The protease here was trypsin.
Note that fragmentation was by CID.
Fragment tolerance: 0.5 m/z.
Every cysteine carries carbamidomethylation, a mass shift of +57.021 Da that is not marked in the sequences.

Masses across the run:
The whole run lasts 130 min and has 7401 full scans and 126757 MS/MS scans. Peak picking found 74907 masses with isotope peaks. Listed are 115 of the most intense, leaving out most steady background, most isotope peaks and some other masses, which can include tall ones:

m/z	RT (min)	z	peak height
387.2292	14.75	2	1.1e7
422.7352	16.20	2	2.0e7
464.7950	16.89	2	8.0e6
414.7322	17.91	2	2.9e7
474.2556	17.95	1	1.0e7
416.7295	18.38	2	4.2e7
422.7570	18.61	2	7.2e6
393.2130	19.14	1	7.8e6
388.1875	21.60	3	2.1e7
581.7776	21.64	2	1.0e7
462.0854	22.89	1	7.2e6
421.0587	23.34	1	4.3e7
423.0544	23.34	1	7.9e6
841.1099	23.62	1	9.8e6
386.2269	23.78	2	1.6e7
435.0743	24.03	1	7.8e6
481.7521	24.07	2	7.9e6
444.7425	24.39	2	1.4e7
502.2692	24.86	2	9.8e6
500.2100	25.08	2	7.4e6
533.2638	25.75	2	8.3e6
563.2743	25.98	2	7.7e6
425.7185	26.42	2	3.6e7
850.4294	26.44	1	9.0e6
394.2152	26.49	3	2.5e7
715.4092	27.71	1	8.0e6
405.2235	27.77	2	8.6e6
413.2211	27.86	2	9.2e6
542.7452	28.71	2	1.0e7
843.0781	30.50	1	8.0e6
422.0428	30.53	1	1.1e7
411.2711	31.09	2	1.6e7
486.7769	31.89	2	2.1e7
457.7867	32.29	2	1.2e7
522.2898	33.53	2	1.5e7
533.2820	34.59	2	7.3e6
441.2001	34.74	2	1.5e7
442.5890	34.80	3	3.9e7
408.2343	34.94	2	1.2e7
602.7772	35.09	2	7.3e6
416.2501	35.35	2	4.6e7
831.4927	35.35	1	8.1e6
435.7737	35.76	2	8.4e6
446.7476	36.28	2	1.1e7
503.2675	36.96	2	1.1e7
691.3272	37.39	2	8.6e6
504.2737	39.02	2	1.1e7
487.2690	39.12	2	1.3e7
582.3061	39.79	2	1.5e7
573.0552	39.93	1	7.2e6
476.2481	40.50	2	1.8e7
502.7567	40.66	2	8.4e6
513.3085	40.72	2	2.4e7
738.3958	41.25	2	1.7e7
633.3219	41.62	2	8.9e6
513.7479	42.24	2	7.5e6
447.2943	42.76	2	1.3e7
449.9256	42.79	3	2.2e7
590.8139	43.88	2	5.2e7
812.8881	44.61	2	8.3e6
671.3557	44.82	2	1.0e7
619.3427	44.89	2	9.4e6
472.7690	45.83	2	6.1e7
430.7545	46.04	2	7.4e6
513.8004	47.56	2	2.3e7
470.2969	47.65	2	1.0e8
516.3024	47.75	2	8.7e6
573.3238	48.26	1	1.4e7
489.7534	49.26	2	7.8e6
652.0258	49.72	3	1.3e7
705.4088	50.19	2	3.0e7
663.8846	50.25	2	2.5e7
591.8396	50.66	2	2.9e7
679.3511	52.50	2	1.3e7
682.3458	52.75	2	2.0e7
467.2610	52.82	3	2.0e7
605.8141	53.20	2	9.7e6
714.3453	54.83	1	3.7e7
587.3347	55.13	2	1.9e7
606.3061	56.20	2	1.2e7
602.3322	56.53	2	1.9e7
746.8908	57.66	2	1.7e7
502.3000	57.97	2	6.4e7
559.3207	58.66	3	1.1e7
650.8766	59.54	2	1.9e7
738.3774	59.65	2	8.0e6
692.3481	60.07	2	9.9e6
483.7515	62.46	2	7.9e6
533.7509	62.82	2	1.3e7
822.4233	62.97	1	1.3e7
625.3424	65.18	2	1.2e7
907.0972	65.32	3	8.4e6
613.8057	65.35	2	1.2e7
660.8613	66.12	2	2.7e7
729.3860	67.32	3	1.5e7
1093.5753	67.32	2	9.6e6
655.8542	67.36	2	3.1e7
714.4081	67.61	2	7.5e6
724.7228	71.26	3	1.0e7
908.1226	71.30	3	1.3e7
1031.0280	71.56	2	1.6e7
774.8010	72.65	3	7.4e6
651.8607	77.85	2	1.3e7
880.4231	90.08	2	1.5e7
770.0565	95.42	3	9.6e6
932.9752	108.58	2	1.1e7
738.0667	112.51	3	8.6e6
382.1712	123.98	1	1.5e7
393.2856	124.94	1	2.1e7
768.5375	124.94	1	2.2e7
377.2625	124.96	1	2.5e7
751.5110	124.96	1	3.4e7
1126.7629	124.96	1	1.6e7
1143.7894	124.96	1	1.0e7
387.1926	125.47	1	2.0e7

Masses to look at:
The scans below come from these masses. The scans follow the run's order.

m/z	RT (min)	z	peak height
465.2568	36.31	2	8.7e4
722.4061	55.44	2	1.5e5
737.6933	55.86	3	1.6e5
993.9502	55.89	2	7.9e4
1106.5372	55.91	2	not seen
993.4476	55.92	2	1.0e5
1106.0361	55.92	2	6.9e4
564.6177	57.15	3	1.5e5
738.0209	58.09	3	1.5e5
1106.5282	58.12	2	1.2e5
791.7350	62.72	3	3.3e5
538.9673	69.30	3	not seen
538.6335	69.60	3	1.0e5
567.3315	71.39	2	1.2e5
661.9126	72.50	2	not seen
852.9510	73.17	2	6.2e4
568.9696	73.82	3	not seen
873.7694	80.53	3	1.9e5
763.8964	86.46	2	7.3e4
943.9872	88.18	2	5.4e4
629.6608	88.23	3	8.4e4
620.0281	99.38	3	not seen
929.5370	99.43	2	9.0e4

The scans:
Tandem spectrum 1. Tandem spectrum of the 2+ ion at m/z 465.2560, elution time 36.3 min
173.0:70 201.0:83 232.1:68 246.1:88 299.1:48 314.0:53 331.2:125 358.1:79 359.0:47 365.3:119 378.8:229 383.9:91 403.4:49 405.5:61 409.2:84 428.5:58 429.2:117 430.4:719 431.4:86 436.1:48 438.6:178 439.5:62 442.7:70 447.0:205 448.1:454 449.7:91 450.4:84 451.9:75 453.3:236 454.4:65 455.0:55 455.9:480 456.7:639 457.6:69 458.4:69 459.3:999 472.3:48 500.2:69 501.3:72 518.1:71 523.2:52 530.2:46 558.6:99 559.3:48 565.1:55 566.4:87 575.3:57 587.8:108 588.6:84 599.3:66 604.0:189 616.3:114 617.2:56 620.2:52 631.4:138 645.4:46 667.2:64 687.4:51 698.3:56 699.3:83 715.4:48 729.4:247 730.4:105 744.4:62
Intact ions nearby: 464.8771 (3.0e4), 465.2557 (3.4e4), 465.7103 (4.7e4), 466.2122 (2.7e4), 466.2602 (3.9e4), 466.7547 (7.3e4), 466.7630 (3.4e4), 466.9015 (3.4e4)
Best match: AELDAVVGR
Confidence: weak, 50%
Next best: AEIDAVVGR - weak, 50%
The sequence fits with Ile and with Leu.
Interpreted peaks for the first candidate:
y4 430.4
parent-H2O 2+ 456.7
y7 729.4
y3 331.2
y7 2+ 365.3
b4 429.2
y6 616.3
y7 13C 730.4
y4 13C 431.4
b2 201.0
y5 501.3
a2 173.0
b5 500.2
y2 232.1
b7 698.3
y6 13C 617.2

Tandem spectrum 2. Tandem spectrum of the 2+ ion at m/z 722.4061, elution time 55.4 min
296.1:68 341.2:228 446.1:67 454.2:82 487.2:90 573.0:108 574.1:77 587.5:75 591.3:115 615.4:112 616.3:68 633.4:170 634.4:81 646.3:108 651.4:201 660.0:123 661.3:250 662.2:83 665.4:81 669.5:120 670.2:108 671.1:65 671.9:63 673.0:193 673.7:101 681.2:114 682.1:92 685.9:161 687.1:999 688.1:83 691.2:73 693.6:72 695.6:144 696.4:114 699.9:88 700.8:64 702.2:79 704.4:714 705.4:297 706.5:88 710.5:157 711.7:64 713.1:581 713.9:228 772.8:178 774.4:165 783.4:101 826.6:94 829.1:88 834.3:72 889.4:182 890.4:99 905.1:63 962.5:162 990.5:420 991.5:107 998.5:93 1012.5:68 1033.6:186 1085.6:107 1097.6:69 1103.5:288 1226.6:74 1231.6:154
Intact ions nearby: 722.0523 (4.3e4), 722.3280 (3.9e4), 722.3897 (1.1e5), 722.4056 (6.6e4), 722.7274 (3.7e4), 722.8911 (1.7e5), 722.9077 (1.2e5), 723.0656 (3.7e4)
Best match: LVGALTDISQVEAK
Confidence: very strong, 99%
Next best: none
Interpreted peaks:
parent-H2O 2+ 713.1
y9 990.5
y10 1103.5
y6 661.3
b4 341.2
y8 889.4
y7 774.4
y12 1231.6
b7 670.2
y9 13C 991.5
y10-H2O 1085.6
b8 783.4
y8 13C 890.4
b10 998.5
y6 13C 662.2
b5 454.2
b12 1226.6
b11 1097.6
y4 446.1

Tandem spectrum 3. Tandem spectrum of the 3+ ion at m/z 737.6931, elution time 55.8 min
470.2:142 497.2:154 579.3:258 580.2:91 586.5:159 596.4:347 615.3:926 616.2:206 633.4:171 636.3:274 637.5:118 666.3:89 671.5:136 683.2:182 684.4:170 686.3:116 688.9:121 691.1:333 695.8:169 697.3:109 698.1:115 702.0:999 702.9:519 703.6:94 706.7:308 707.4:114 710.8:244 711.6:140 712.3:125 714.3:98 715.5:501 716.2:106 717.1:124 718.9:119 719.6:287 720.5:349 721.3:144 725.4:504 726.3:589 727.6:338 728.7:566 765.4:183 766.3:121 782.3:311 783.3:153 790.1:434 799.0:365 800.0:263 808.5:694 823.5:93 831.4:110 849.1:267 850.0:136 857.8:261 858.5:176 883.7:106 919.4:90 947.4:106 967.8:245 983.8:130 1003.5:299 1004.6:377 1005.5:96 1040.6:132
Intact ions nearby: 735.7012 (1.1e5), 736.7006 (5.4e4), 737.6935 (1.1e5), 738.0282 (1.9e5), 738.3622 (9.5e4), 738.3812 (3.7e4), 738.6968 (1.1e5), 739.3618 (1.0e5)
Best match: LLGNVVWSNGPENSEPAEGNK
Confidence: strong, 90%
Next best: none
Interpreted peaks:
y6 615.3
y15 2+ 808.5
b14-H2O 2+ 725.4
y14 2+ 715.5
b15-H2O 2+ 790.1
b15 2+ 799.0
b6 596.4
b13 2+ 691.1
b7 782.3
b6-NH3 579.3
y6 13C 616.2
b7-NH3 765.4
y11 2+ 586.5
b5 497.2
b7 13C 783.3
b10 1040.6
y8 831.4
b18 2+ 947.4
b6-NH3 13C 580.2

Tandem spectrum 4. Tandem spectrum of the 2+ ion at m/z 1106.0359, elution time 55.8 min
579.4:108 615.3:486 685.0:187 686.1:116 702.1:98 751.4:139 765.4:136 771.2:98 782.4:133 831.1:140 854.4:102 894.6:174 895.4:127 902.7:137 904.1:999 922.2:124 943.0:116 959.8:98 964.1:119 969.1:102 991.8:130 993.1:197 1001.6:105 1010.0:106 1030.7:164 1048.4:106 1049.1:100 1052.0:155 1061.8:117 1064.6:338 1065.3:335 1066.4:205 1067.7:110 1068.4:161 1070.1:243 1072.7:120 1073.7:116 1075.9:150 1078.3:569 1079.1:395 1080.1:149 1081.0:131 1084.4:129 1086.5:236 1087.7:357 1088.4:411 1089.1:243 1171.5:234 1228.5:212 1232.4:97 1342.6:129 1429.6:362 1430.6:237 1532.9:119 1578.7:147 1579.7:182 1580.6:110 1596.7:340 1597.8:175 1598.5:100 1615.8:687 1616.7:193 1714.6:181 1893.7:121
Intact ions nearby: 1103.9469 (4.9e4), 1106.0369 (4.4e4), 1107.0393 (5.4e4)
Best match: LLGNVVWSNGPENSEPAEGNK
Confidence: very strong, 99%
Next best: none
Interpreted peaks:
y15 1615.8
y6 615.3
y14 1429.6
b15 1596.7
y14 13C 1430.6
y11 1171.5
y12 1228.5
y19 2+ 993.1
y15 13C 1616.7
b15-NH3 1579.7
y16 1714.6
b15 13C 1597.8
b15-H2O 1578.7
b7-NH3 765.4
b7 782.4
y13 1342.6
b15-NH3 13C 1580.6
b6-NH3 579.4

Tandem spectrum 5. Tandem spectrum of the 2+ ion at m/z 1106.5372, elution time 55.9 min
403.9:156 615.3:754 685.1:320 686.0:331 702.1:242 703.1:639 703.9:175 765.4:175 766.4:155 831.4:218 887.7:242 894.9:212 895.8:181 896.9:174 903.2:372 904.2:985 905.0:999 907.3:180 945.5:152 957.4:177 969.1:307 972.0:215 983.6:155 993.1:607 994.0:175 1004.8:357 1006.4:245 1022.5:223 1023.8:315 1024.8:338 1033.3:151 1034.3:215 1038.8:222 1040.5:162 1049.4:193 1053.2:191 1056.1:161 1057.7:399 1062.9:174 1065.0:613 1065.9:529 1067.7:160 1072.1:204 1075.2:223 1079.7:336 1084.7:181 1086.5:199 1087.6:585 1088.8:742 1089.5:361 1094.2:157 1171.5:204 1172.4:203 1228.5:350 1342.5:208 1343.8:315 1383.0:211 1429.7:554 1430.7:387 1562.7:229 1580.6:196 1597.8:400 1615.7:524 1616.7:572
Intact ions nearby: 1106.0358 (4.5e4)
Best match: LLGNVVWSNGPENSEPAEGNK selected as M+1
Confidence: very strong, 99%
Next best: none
Interpreted peaks:
y6 615.3
y19 2+ 993.1
y15 13C 1616.7
y14 1429.7
y15 1615.7
y14 13C 1430.7
y12 1228.5
b10-H2O 1022.5
y8 831.4
y13 1342.5
y11 1171.5
b7-NH3 765.4
b10 1040.5
b9 983.6
y9 945.5

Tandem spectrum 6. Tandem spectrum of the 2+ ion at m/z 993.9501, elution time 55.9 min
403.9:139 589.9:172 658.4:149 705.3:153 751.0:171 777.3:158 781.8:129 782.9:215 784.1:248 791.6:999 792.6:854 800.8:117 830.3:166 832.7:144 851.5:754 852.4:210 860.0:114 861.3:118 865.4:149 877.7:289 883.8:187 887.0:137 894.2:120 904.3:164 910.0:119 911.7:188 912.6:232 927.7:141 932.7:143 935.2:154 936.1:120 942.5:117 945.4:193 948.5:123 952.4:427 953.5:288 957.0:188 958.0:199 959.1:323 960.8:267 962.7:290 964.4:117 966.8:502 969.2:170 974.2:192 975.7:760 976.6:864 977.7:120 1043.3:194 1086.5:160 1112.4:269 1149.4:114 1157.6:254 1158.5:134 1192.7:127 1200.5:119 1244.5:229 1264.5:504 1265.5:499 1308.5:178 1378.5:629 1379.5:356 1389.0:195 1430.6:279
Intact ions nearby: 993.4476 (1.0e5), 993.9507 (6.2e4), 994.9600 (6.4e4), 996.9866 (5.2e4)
Best match: TMYLVNPSGAGGFDENGEK selected as M+1
Confidence: moderate, 80%
Next best: anything else - very weak, 20%
Interpreted peaks:
y14 1378.5
y13 1264.5
y13 13C 1265.5
y9 952.4
y14 13C 1379.5
y9 13C 953.5
b9-H2O 945.4
b6-NH3 705.3
y12-H2O 1149.4

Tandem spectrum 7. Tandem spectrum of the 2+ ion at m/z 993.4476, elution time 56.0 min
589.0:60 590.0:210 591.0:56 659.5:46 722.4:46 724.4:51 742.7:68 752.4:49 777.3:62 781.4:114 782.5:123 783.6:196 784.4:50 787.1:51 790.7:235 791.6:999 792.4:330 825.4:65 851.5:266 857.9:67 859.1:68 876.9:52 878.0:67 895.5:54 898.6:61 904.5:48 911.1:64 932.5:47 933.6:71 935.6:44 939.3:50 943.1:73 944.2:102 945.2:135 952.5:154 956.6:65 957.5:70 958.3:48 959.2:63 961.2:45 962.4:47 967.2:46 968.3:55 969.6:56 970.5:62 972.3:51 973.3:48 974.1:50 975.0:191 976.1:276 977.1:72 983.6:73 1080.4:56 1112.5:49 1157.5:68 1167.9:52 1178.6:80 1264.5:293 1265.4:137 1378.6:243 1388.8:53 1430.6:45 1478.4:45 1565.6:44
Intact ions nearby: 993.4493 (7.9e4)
Best match: TMYLVNPSGAGGFDENGEK
Confidence: strong, 90%
Next best: none
Interpreted peaks:
a7 791.6
y13 1264.5
y14 1378.6
y9 952.5
y13 13C 1265.4
y11 1080.4
y8 895.5
b6 722.4

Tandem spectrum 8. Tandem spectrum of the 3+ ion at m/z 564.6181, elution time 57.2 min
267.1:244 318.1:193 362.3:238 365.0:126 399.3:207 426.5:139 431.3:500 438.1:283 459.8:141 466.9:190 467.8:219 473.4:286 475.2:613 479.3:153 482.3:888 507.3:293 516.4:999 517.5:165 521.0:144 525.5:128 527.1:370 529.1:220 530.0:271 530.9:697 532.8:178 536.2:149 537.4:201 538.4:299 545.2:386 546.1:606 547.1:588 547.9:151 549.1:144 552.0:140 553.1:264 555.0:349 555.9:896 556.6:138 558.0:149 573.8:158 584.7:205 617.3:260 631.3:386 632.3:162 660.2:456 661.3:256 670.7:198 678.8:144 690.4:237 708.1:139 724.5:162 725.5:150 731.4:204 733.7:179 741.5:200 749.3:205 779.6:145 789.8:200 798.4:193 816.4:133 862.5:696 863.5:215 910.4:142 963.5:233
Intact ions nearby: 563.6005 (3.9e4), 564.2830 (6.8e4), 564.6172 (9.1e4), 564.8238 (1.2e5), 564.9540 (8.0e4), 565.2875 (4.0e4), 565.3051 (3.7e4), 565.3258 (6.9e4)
Best match: VRDPYPFGVDPSWR selected as M+1
Confidence: very strong, 99%
Next best: none
Interpreted peaks:
b9 2+ 516.4
y8 2+ 482.3
y9 2+ 530.9
y5 660.2
y4 545.2
b5 631.3
b7 2+ 438.1
y5 13C 661.3
y8 963.5
b8 2+ 466.9
b5 13C 632.3
b10 2+ 573.8
y7 816.4

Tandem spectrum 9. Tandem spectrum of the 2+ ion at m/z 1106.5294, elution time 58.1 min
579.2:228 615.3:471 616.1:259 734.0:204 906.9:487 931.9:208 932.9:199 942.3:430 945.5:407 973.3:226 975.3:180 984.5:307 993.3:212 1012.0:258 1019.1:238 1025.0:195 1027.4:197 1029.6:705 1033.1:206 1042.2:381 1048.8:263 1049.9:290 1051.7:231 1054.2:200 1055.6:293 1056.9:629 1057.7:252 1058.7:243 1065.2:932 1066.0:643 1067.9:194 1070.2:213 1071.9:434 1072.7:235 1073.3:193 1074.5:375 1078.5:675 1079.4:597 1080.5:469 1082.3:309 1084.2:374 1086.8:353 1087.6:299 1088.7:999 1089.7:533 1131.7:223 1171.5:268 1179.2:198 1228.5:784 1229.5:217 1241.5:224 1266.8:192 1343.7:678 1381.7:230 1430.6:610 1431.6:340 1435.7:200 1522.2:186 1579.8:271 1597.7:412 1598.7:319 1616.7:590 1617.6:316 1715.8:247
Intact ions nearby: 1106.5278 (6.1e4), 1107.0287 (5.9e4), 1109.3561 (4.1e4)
Compared with scan 4, this peptide measures about 0.99 Da heavier. Shared peaks include that scan's y6, y11 and y12.
Best match: LLGNVVWSN(deam)GPENSEPAEGNK
Confidence: very strong, 99%
Next best: none
Interpreted peaks:
y12 1228.5
y13 1343.7
y14 1430.6
y15 1616.7
y6 615.3
b15 1597.7
y9 945.5
y10 1074.5
y14 13C 1431.6
b15 13C 1598.7
y15 13C 1617.6
b9 984.5
y20 2+ 1049.9
b15-H2O 1579.8
y11 1171.5
y16 1715.8
b13 1381.7
y12 13C 1229.5

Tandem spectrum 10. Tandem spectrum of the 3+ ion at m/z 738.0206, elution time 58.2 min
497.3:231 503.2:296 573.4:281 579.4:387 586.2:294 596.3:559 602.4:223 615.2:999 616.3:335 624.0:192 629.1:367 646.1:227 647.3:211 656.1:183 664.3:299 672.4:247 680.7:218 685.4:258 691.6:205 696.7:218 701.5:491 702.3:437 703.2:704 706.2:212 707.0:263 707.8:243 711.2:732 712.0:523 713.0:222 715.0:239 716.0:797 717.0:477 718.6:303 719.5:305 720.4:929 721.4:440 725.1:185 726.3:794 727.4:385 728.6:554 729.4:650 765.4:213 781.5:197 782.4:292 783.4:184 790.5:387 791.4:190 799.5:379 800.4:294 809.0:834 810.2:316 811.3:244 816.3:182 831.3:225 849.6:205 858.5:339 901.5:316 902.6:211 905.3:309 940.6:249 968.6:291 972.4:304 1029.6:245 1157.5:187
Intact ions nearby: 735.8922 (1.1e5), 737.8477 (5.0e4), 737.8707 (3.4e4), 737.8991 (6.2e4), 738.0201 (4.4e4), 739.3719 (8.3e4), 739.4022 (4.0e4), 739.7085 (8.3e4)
Against scan 3, the neutral mass is about 0.98 Da heavier. Recurring here: scan 3's b5, b6, b7, b15 2+, y8, y11 2+, y14 2+ and y15 2+.
Best match: LLGNVVWSN(deam)GPENSEPAEGNK
Confidence: moderate, 80%
Next best: anything else - very weak, 20%
Interpreted peaks:
y6 or y12 2+ 615.2
y15 2+ 809.0
y14 2+ 716.0
b6 596.3
b15-H2O 2+ 790.5
b15 2+ 799.5
y16 2+ 858.5
y11 2+ 586.2
b7 782.4
y13 2+ 672.4
b5 497.3
y8 831.3
b7-NH3 765.4
b13 2+ 691.6
b7 13C 783.4

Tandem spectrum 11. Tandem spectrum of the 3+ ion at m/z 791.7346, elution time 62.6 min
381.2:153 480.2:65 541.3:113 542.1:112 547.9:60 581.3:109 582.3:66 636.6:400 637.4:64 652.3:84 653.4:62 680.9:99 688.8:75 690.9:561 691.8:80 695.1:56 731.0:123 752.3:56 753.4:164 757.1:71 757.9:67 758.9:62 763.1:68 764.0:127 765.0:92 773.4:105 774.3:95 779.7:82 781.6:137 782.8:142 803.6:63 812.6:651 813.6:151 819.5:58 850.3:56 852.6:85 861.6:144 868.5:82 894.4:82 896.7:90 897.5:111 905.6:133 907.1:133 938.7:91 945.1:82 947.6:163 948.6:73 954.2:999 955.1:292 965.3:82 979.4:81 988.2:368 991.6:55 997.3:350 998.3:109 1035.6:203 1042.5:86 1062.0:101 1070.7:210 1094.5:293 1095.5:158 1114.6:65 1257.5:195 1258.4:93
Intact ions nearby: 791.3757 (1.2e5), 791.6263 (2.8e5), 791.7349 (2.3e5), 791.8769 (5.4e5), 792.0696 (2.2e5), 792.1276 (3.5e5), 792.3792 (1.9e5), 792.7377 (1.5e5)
Best match: AVLVDHALTAGAGEAESEATVFSK
Confidence: very strong, 99%
Next best: none
Interpreted peaks:
b21-H2O 2+ 988.2
y9 or b21 2+ 997.3
b22 2+ 1070.7
b16 2+ 753.4
b20 2+ 947.6
y3 381.2
b18 2+ 861.6
y5 581.3
y19 2+ or b20-H2O 2+ 938.7
b18-H2O 2+ 852.6
y6 652.3
y8 868.5
y9-H2O 979.4
b15 2+ 688.8
b8 819.5
y8-H2O 850.3
b10 991.6

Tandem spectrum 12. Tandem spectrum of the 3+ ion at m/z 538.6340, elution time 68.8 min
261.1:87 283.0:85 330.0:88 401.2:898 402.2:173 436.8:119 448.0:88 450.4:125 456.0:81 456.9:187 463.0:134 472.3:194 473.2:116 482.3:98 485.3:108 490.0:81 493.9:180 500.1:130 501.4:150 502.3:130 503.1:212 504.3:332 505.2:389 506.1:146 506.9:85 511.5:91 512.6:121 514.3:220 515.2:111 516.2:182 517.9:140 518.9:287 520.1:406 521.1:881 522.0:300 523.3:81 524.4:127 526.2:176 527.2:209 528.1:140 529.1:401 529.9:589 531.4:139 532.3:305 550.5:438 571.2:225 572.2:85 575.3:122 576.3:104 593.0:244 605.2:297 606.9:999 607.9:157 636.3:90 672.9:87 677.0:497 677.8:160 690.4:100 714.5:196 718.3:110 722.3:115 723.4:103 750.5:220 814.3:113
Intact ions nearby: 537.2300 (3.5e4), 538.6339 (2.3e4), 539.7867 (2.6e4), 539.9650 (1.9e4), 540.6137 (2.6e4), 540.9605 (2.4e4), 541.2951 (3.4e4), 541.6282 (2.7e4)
Best match: IFGSHFPLSLLPER selected as M+1
Confidence: very strong, 99%
Next best: none
Interpreted peaks:
b11 2+ 606.9
y3 401.2
y12 2+ 677.0
b10 2+ 550.5
parent-H2O 3+ 532.3
y13 2+ 750.5
y4 514.3
y6 714.5
b9 2+ 493.9
y3 13C 402.2
y8 2+ 463.0
b8 2+ 450.4
b2 261.1

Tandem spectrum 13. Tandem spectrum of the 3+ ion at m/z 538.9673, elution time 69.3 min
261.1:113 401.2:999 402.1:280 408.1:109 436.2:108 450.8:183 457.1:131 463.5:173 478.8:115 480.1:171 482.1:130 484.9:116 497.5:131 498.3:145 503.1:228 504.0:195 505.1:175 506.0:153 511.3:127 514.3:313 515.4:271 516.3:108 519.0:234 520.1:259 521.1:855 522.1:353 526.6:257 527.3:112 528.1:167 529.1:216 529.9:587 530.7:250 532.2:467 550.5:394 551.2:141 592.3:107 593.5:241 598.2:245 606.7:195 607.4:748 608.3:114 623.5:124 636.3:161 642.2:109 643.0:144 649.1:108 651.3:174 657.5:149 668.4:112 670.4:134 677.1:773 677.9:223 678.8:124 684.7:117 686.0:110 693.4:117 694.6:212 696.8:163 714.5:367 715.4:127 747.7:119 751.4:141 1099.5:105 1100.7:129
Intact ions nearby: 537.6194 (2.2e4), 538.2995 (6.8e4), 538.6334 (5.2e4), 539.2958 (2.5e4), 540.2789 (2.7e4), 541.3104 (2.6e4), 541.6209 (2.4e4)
Best match: unassigned

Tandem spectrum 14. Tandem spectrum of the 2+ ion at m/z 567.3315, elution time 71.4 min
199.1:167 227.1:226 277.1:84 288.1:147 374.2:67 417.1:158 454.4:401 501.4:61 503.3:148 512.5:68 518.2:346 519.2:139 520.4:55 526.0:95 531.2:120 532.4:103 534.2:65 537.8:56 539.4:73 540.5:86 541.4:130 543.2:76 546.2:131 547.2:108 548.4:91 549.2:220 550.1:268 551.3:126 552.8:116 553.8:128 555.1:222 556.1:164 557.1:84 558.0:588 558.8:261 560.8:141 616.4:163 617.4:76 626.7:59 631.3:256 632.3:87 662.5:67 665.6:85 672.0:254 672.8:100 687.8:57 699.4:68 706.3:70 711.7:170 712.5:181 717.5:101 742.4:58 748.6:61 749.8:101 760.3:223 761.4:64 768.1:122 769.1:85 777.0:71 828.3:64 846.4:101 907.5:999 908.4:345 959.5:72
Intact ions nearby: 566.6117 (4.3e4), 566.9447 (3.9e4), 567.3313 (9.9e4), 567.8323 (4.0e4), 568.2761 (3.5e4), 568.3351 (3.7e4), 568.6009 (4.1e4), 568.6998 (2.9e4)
Best match: LLFELTELR
Confidence: very strong, 99%
Next best: none
Interpreted peaks:
y7 907.5
parent-H2O 2+ 558.0
y7 2+ 454.4
y4 518.2
y7 13C 908.4
y5 631.3
b2 227.1
y6 760.3
a2 199.1
b5 616.4
y3 417.1
b4 503.3
y2 288.1
y4 13C 519.2
b7 846.4
b6 717.5
y5 13C 632.3
b5 13C 617.4
b8 959.5
b6-H2O 699.4
b3 374.2
y6 13C 761.4
b7-H2O 828.3
y4-NH3 501.4
y6-H2O 742.4

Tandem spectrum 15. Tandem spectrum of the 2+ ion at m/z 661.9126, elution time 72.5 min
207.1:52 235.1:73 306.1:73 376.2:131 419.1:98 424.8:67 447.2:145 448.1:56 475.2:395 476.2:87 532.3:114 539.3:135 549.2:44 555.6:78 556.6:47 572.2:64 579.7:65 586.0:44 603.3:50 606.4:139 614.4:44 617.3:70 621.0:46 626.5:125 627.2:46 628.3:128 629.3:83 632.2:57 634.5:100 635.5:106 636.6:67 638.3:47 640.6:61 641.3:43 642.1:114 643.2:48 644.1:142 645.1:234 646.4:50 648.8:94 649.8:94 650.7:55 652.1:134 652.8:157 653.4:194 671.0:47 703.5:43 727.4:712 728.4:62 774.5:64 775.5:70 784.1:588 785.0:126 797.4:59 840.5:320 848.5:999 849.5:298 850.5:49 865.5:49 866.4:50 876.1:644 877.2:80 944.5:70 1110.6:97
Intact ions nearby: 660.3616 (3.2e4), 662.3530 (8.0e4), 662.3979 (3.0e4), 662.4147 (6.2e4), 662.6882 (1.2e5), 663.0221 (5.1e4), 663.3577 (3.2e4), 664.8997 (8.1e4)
Best match: LVYVPVLPGLPR
Confidence: very strong, 99%
Next best: none
Interpreted peaks:
y8 848.5
b4 475.2
y8 13C 849.5
parent-H2O 2+ 652.8
a4 447.2
y5 539.3
b3 376.2
y10 1110.6
b4 13C 476.2
y8 2+ 424.8
b5 572.2

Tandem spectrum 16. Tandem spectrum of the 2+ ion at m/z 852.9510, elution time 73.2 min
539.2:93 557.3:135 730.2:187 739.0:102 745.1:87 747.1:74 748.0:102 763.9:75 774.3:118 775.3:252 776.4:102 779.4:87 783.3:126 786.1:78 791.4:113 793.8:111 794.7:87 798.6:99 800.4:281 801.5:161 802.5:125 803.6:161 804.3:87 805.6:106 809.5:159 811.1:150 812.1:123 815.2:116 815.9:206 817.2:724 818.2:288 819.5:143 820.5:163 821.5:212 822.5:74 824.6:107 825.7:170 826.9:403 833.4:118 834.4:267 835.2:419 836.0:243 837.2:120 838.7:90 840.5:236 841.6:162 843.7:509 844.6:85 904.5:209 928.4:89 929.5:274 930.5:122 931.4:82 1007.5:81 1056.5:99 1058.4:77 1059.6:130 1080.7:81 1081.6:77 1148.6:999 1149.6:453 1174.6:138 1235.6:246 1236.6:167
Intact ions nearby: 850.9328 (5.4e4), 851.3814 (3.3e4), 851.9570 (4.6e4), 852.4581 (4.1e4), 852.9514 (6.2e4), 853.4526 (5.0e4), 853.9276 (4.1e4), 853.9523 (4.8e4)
Best match: VEQLSPFPYDLIQR
Confidence: strong, 90%
Next best: none
Interpreted peaks:
y9 1148.6
parent-H2O 2+ 843.7
y9 13C 1149.6
y10 1235.6
y7 904.5
y10 13C 1236.6
y13 2+ 803.6
b5 557.3
b7-H2O 783.3
y12 2+ 739.0
b5-H2O 539.2

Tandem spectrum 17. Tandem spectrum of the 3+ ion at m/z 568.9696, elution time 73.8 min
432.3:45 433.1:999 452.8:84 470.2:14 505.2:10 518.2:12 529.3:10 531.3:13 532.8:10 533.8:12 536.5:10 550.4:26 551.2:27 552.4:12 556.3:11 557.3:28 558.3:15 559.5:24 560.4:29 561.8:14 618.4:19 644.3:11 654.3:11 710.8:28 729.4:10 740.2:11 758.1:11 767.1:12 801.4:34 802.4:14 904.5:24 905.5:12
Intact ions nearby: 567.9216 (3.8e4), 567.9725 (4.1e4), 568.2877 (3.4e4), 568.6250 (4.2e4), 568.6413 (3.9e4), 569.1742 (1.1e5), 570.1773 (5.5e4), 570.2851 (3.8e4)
Best match: VEQLSPFPYDLIQR
Confidence: strong, 90%
Next best: none
Interpreted peaks:
y7 2+ 452.8
b7 801.4
b5 557.3
y7 904.5
b7 13C 802.4
y7 13C 905.5

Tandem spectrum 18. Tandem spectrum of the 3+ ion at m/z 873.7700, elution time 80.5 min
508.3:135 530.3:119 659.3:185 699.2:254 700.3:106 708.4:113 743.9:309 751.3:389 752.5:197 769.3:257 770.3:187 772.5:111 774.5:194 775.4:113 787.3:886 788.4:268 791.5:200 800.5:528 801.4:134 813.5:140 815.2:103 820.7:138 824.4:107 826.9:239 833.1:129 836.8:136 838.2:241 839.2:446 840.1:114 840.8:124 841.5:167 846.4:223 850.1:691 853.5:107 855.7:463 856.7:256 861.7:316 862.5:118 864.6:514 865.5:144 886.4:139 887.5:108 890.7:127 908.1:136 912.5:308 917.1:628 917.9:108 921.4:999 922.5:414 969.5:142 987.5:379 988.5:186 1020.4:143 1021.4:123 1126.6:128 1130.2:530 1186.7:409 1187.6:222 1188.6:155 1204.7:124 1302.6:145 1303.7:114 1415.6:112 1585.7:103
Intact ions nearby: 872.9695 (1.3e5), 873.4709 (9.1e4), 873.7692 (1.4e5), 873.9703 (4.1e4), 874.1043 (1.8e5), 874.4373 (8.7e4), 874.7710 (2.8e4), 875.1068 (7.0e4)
Best match: QESVEDVPCGNTVALVGLDQFITK
Confidence: strong, 90%
Next best: none
Interpreted peaks:
y8 921.4
b7 787.3
b16 2+ 850.1
y17 2+ 917.1
b21 2+ 1130.2
b15 2+ 800.5
y7 864.6
y8 13C 922.5
b22 2+ 1186.7
y6 751.3
b14 2+ 743.9
b7-H2O 769.3
b13-H2O 2+ 699.2
y7-H2O 846.4
b15-H2O 2+ 791.5
y6 13C 752.5
y7 13C 865.5
y9 1020.4
y4 508.3
y11 1204.7
b13 2+ 708.4
b13 1415.6

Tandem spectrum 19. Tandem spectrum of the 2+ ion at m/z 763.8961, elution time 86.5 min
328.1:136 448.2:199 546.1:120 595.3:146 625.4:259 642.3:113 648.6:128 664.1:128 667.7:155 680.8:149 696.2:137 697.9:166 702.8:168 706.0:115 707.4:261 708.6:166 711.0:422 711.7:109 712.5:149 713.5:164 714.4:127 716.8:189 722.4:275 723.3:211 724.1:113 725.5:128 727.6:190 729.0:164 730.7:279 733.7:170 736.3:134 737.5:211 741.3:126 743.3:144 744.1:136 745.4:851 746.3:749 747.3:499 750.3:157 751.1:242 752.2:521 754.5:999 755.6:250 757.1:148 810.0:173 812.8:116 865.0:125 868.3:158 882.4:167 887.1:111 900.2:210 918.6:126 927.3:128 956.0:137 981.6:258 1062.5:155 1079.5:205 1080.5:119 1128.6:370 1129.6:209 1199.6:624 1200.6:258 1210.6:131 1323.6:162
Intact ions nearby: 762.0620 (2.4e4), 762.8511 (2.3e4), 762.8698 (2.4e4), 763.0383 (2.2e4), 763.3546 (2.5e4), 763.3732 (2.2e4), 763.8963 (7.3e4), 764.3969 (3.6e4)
Best match: NNVAFLCLFMLGK
Confidence: very strong, 99%
Next best: none
Interpreted peaks:
parent-H2O 2+ 754.5
y10 1199.6
y9 1128.6
y8 981.6
y10 13C 1200.6
y9 13C 1129.6
b9 1079.5
y4 448.2
b11 1323.6
y7 868.3
b9-NH3 1062.5
y5 595.3
b3 328.1
b10 1210.6
b5 546.1
b9 13C 1080.5
b6-NH3 642.3

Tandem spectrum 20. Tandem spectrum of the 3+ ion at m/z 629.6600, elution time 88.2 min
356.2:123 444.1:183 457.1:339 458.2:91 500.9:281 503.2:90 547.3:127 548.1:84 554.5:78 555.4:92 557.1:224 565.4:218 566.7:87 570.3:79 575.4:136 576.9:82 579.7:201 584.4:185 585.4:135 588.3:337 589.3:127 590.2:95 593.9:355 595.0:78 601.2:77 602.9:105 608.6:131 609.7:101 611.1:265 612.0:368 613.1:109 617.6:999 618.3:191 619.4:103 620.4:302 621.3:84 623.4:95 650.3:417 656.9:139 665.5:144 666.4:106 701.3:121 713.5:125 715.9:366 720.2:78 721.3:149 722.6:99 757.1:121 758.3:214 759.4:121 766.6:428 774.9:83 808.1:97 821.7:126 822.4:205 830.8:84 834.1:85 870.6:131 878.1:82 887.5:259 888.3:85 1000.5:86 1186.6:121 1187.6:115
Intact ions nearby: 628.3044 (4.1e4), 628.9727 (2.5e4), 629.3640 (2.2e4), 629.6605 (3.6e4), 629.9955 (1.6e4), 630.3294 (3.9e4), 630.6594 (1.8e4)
Best match: IINDNFGIIEGLMTTVH
Confidence: very strong, 99%
Next best: none
Interpreted peaks:
b14 2+ 766.6
b12 2+ 650.3
b13 2+ 715.9
b11 2+ 593.9
y4 457.1
y5 588.3
y9 2+ or b9 2+ 500.9
y8 or b8 887.5
b10 2+ 565.4
y7 758.3
y5 13C 589.3
y3 356.2
y6 701.3
y7 13C 759.4
b11 1186.6
b15-H2O 2+ 808.1
y4 13C 458.2
y9 or b9 1000.5
y15 2+ 830.8

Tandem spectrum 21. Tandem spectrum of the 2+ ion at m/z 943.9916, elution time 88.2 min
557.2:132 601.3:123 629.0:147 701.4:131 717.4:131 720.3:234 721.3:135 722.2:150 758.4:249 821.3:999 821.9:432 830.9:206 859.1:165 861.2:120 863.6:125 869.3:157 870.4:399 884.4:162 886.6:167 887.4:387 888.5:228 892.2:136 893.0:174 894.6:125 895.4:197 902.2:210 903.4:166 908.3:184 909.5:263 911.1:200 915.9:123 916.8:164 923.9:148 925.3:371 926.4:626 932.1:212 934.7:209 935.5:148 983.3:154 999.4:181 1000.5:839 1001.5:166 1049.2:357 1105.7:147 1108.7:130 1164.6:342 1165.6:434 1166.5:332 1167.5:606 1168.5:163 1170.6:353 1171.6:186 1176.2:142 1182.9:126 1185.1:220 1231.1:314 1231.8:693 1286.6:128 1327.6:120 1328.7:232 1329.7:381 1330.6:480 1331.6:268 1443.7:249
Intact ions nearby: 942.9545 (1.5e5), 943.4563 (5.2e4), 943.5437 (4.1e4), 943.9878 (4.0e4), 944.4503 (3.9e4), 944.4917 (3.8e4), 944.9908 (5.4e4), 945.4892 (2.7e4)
Best match: IINDNFGIIEGLMTTVH
Confidence: weak, 40%
Next best: anything else - weak, 60%
Interpreted peaks:
y9 1000.5
b8-NH3 870.4
y8 887.4
y11 1170.6
y7 758.4
y8 13C 888.5
y15 2+ 830.9
y11 13C 1171.6
y9 13C 1001.5
y8-H2O or b8-H2O 869.3
y10 2+ 557.2
b6 717.4
y6 701.4

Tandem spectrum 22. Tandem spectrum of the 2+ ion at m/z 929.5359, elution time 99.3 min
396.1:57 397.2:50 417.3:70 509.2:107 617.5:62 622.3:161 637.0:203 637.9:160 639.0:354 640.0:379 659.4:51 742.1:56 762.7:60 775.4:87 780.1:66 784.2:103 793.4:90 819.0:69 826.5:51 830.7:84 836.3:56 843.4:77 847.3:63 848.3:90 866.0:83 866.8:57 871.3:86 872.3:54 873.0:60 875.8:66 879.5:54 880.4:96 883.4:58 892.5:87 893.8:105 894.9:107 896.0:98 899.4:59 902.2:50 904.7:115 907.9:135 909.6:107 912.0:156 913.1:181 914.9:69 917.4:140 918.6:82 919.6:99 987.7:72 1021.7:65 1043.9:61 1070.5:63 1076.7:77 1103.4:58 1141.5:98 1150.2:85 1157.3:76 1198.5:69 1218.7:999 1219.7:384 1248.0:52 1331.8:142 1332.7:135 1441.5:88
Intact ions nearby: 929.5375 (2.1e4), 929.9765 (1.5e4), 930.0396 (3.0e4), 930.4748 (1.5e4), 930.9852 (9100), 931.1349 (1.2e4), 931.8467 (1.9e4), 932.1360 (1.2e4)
Best match: SVLGGLLPESLLYVLER
Confidence: strong, 90%
Next best: none
Interpreted peaks:
y10 1218.7
y10 13C 1219.7
b7-H2O 622.3
y11 1331.8
y11 13C 1332.7
b6-H2O 509.2
y6-NH3 775.4
y3 417.3
y14 2+ 780.1
b5-H2O 396.1

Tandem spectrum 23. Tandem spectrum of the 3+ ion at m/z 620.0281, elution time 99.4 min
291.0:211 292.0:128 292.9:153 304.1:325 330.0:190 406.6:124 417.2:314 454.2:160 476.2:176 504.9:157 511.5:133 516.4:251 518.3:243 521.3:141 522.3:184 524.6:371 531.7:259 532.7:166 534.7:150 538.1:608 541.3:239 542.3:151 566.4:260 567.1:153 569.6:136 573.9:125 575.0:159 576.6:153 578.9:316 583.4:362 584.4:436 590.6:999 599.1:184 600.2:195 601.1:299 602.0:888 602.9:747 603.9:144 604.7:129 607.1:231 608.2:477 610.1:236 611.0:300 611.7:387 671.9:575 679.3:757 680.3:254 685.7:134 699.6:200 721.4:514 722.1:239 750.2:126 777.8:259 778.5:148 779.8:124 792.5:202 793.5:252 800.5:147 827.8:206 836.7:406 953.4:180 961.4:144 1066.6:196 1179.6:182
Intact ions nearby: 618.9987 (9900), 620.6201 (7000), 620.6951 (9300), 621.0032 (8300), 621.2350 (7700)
Best match: SVLGGLLPESLLYVLER
Confidence: very strong, 99%
Next best: none
Interpreted peaks:
b12 2+ 590.6
y5 679.3
b13 2+ 671.9
b14 2+ 721.4
y15 2+ 836.7
y2 304.1
y3 417.2
b15 2+ 777.8
y5 13C 680.3
y4 516.4
y10 2+ 610.1
y6 792.5
b11 1066.6
b12 1179.6
b10 953.4
y14 2+ 779.8

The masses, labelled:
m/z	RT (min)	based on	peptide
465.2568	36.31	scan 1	AELDAVVGR (I or L uncertain)
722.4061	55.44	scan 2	LVGALTDISQVEAK
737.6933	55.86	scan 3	LLGNVVWSNGPENSEPAEGNK
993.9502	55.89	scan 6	TMYLVNPSGAGGFDENGEK selected as M+1 (uncertain)
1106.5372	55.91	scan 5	LLGNVVWSNGPENSEPAEGNK selected as M+1
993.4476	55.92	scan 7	TMYLVNPSGAGGFDENGEK
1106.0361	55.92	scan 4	LLGNVVWSNGPENSEPAEGNK
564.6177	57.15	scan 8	VRDPYPFGVDPSWR selected as M+1
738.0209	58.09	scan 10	LLGNVVWSN(deam)GPENSEPAEGNK (uncertain)
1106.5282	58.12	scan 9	LLGNVVWSN(deam)GPENSEPAEGNK
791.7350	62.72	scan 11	AVLVDHALTAGAGEAESEATVFSK
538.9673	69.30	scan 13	no label
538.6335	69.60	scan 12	IFGSHFPLSLLPER selected as M+1
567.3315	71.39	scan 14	LLFELTELR
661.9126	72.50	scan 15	LVYVPVLPGLPR
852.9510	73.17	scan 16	VEQLSPFPYDLIQR
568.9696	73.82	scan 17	VEQLSPFPYDLIQR
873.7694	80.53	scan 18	QESVEDVPCGNTVALVGLDQFITK
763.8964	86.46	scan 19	NNVAFLCLFMLGK
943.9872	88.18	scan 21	IINDNFGIIEGLMTTVH (only a guess)
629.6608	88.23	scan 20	IINDNFGIIEGLMTTVH
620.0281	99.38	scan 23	SVLGGLLPESLLYVLER
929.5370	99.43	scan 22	SVLGGLLPESLLYVLER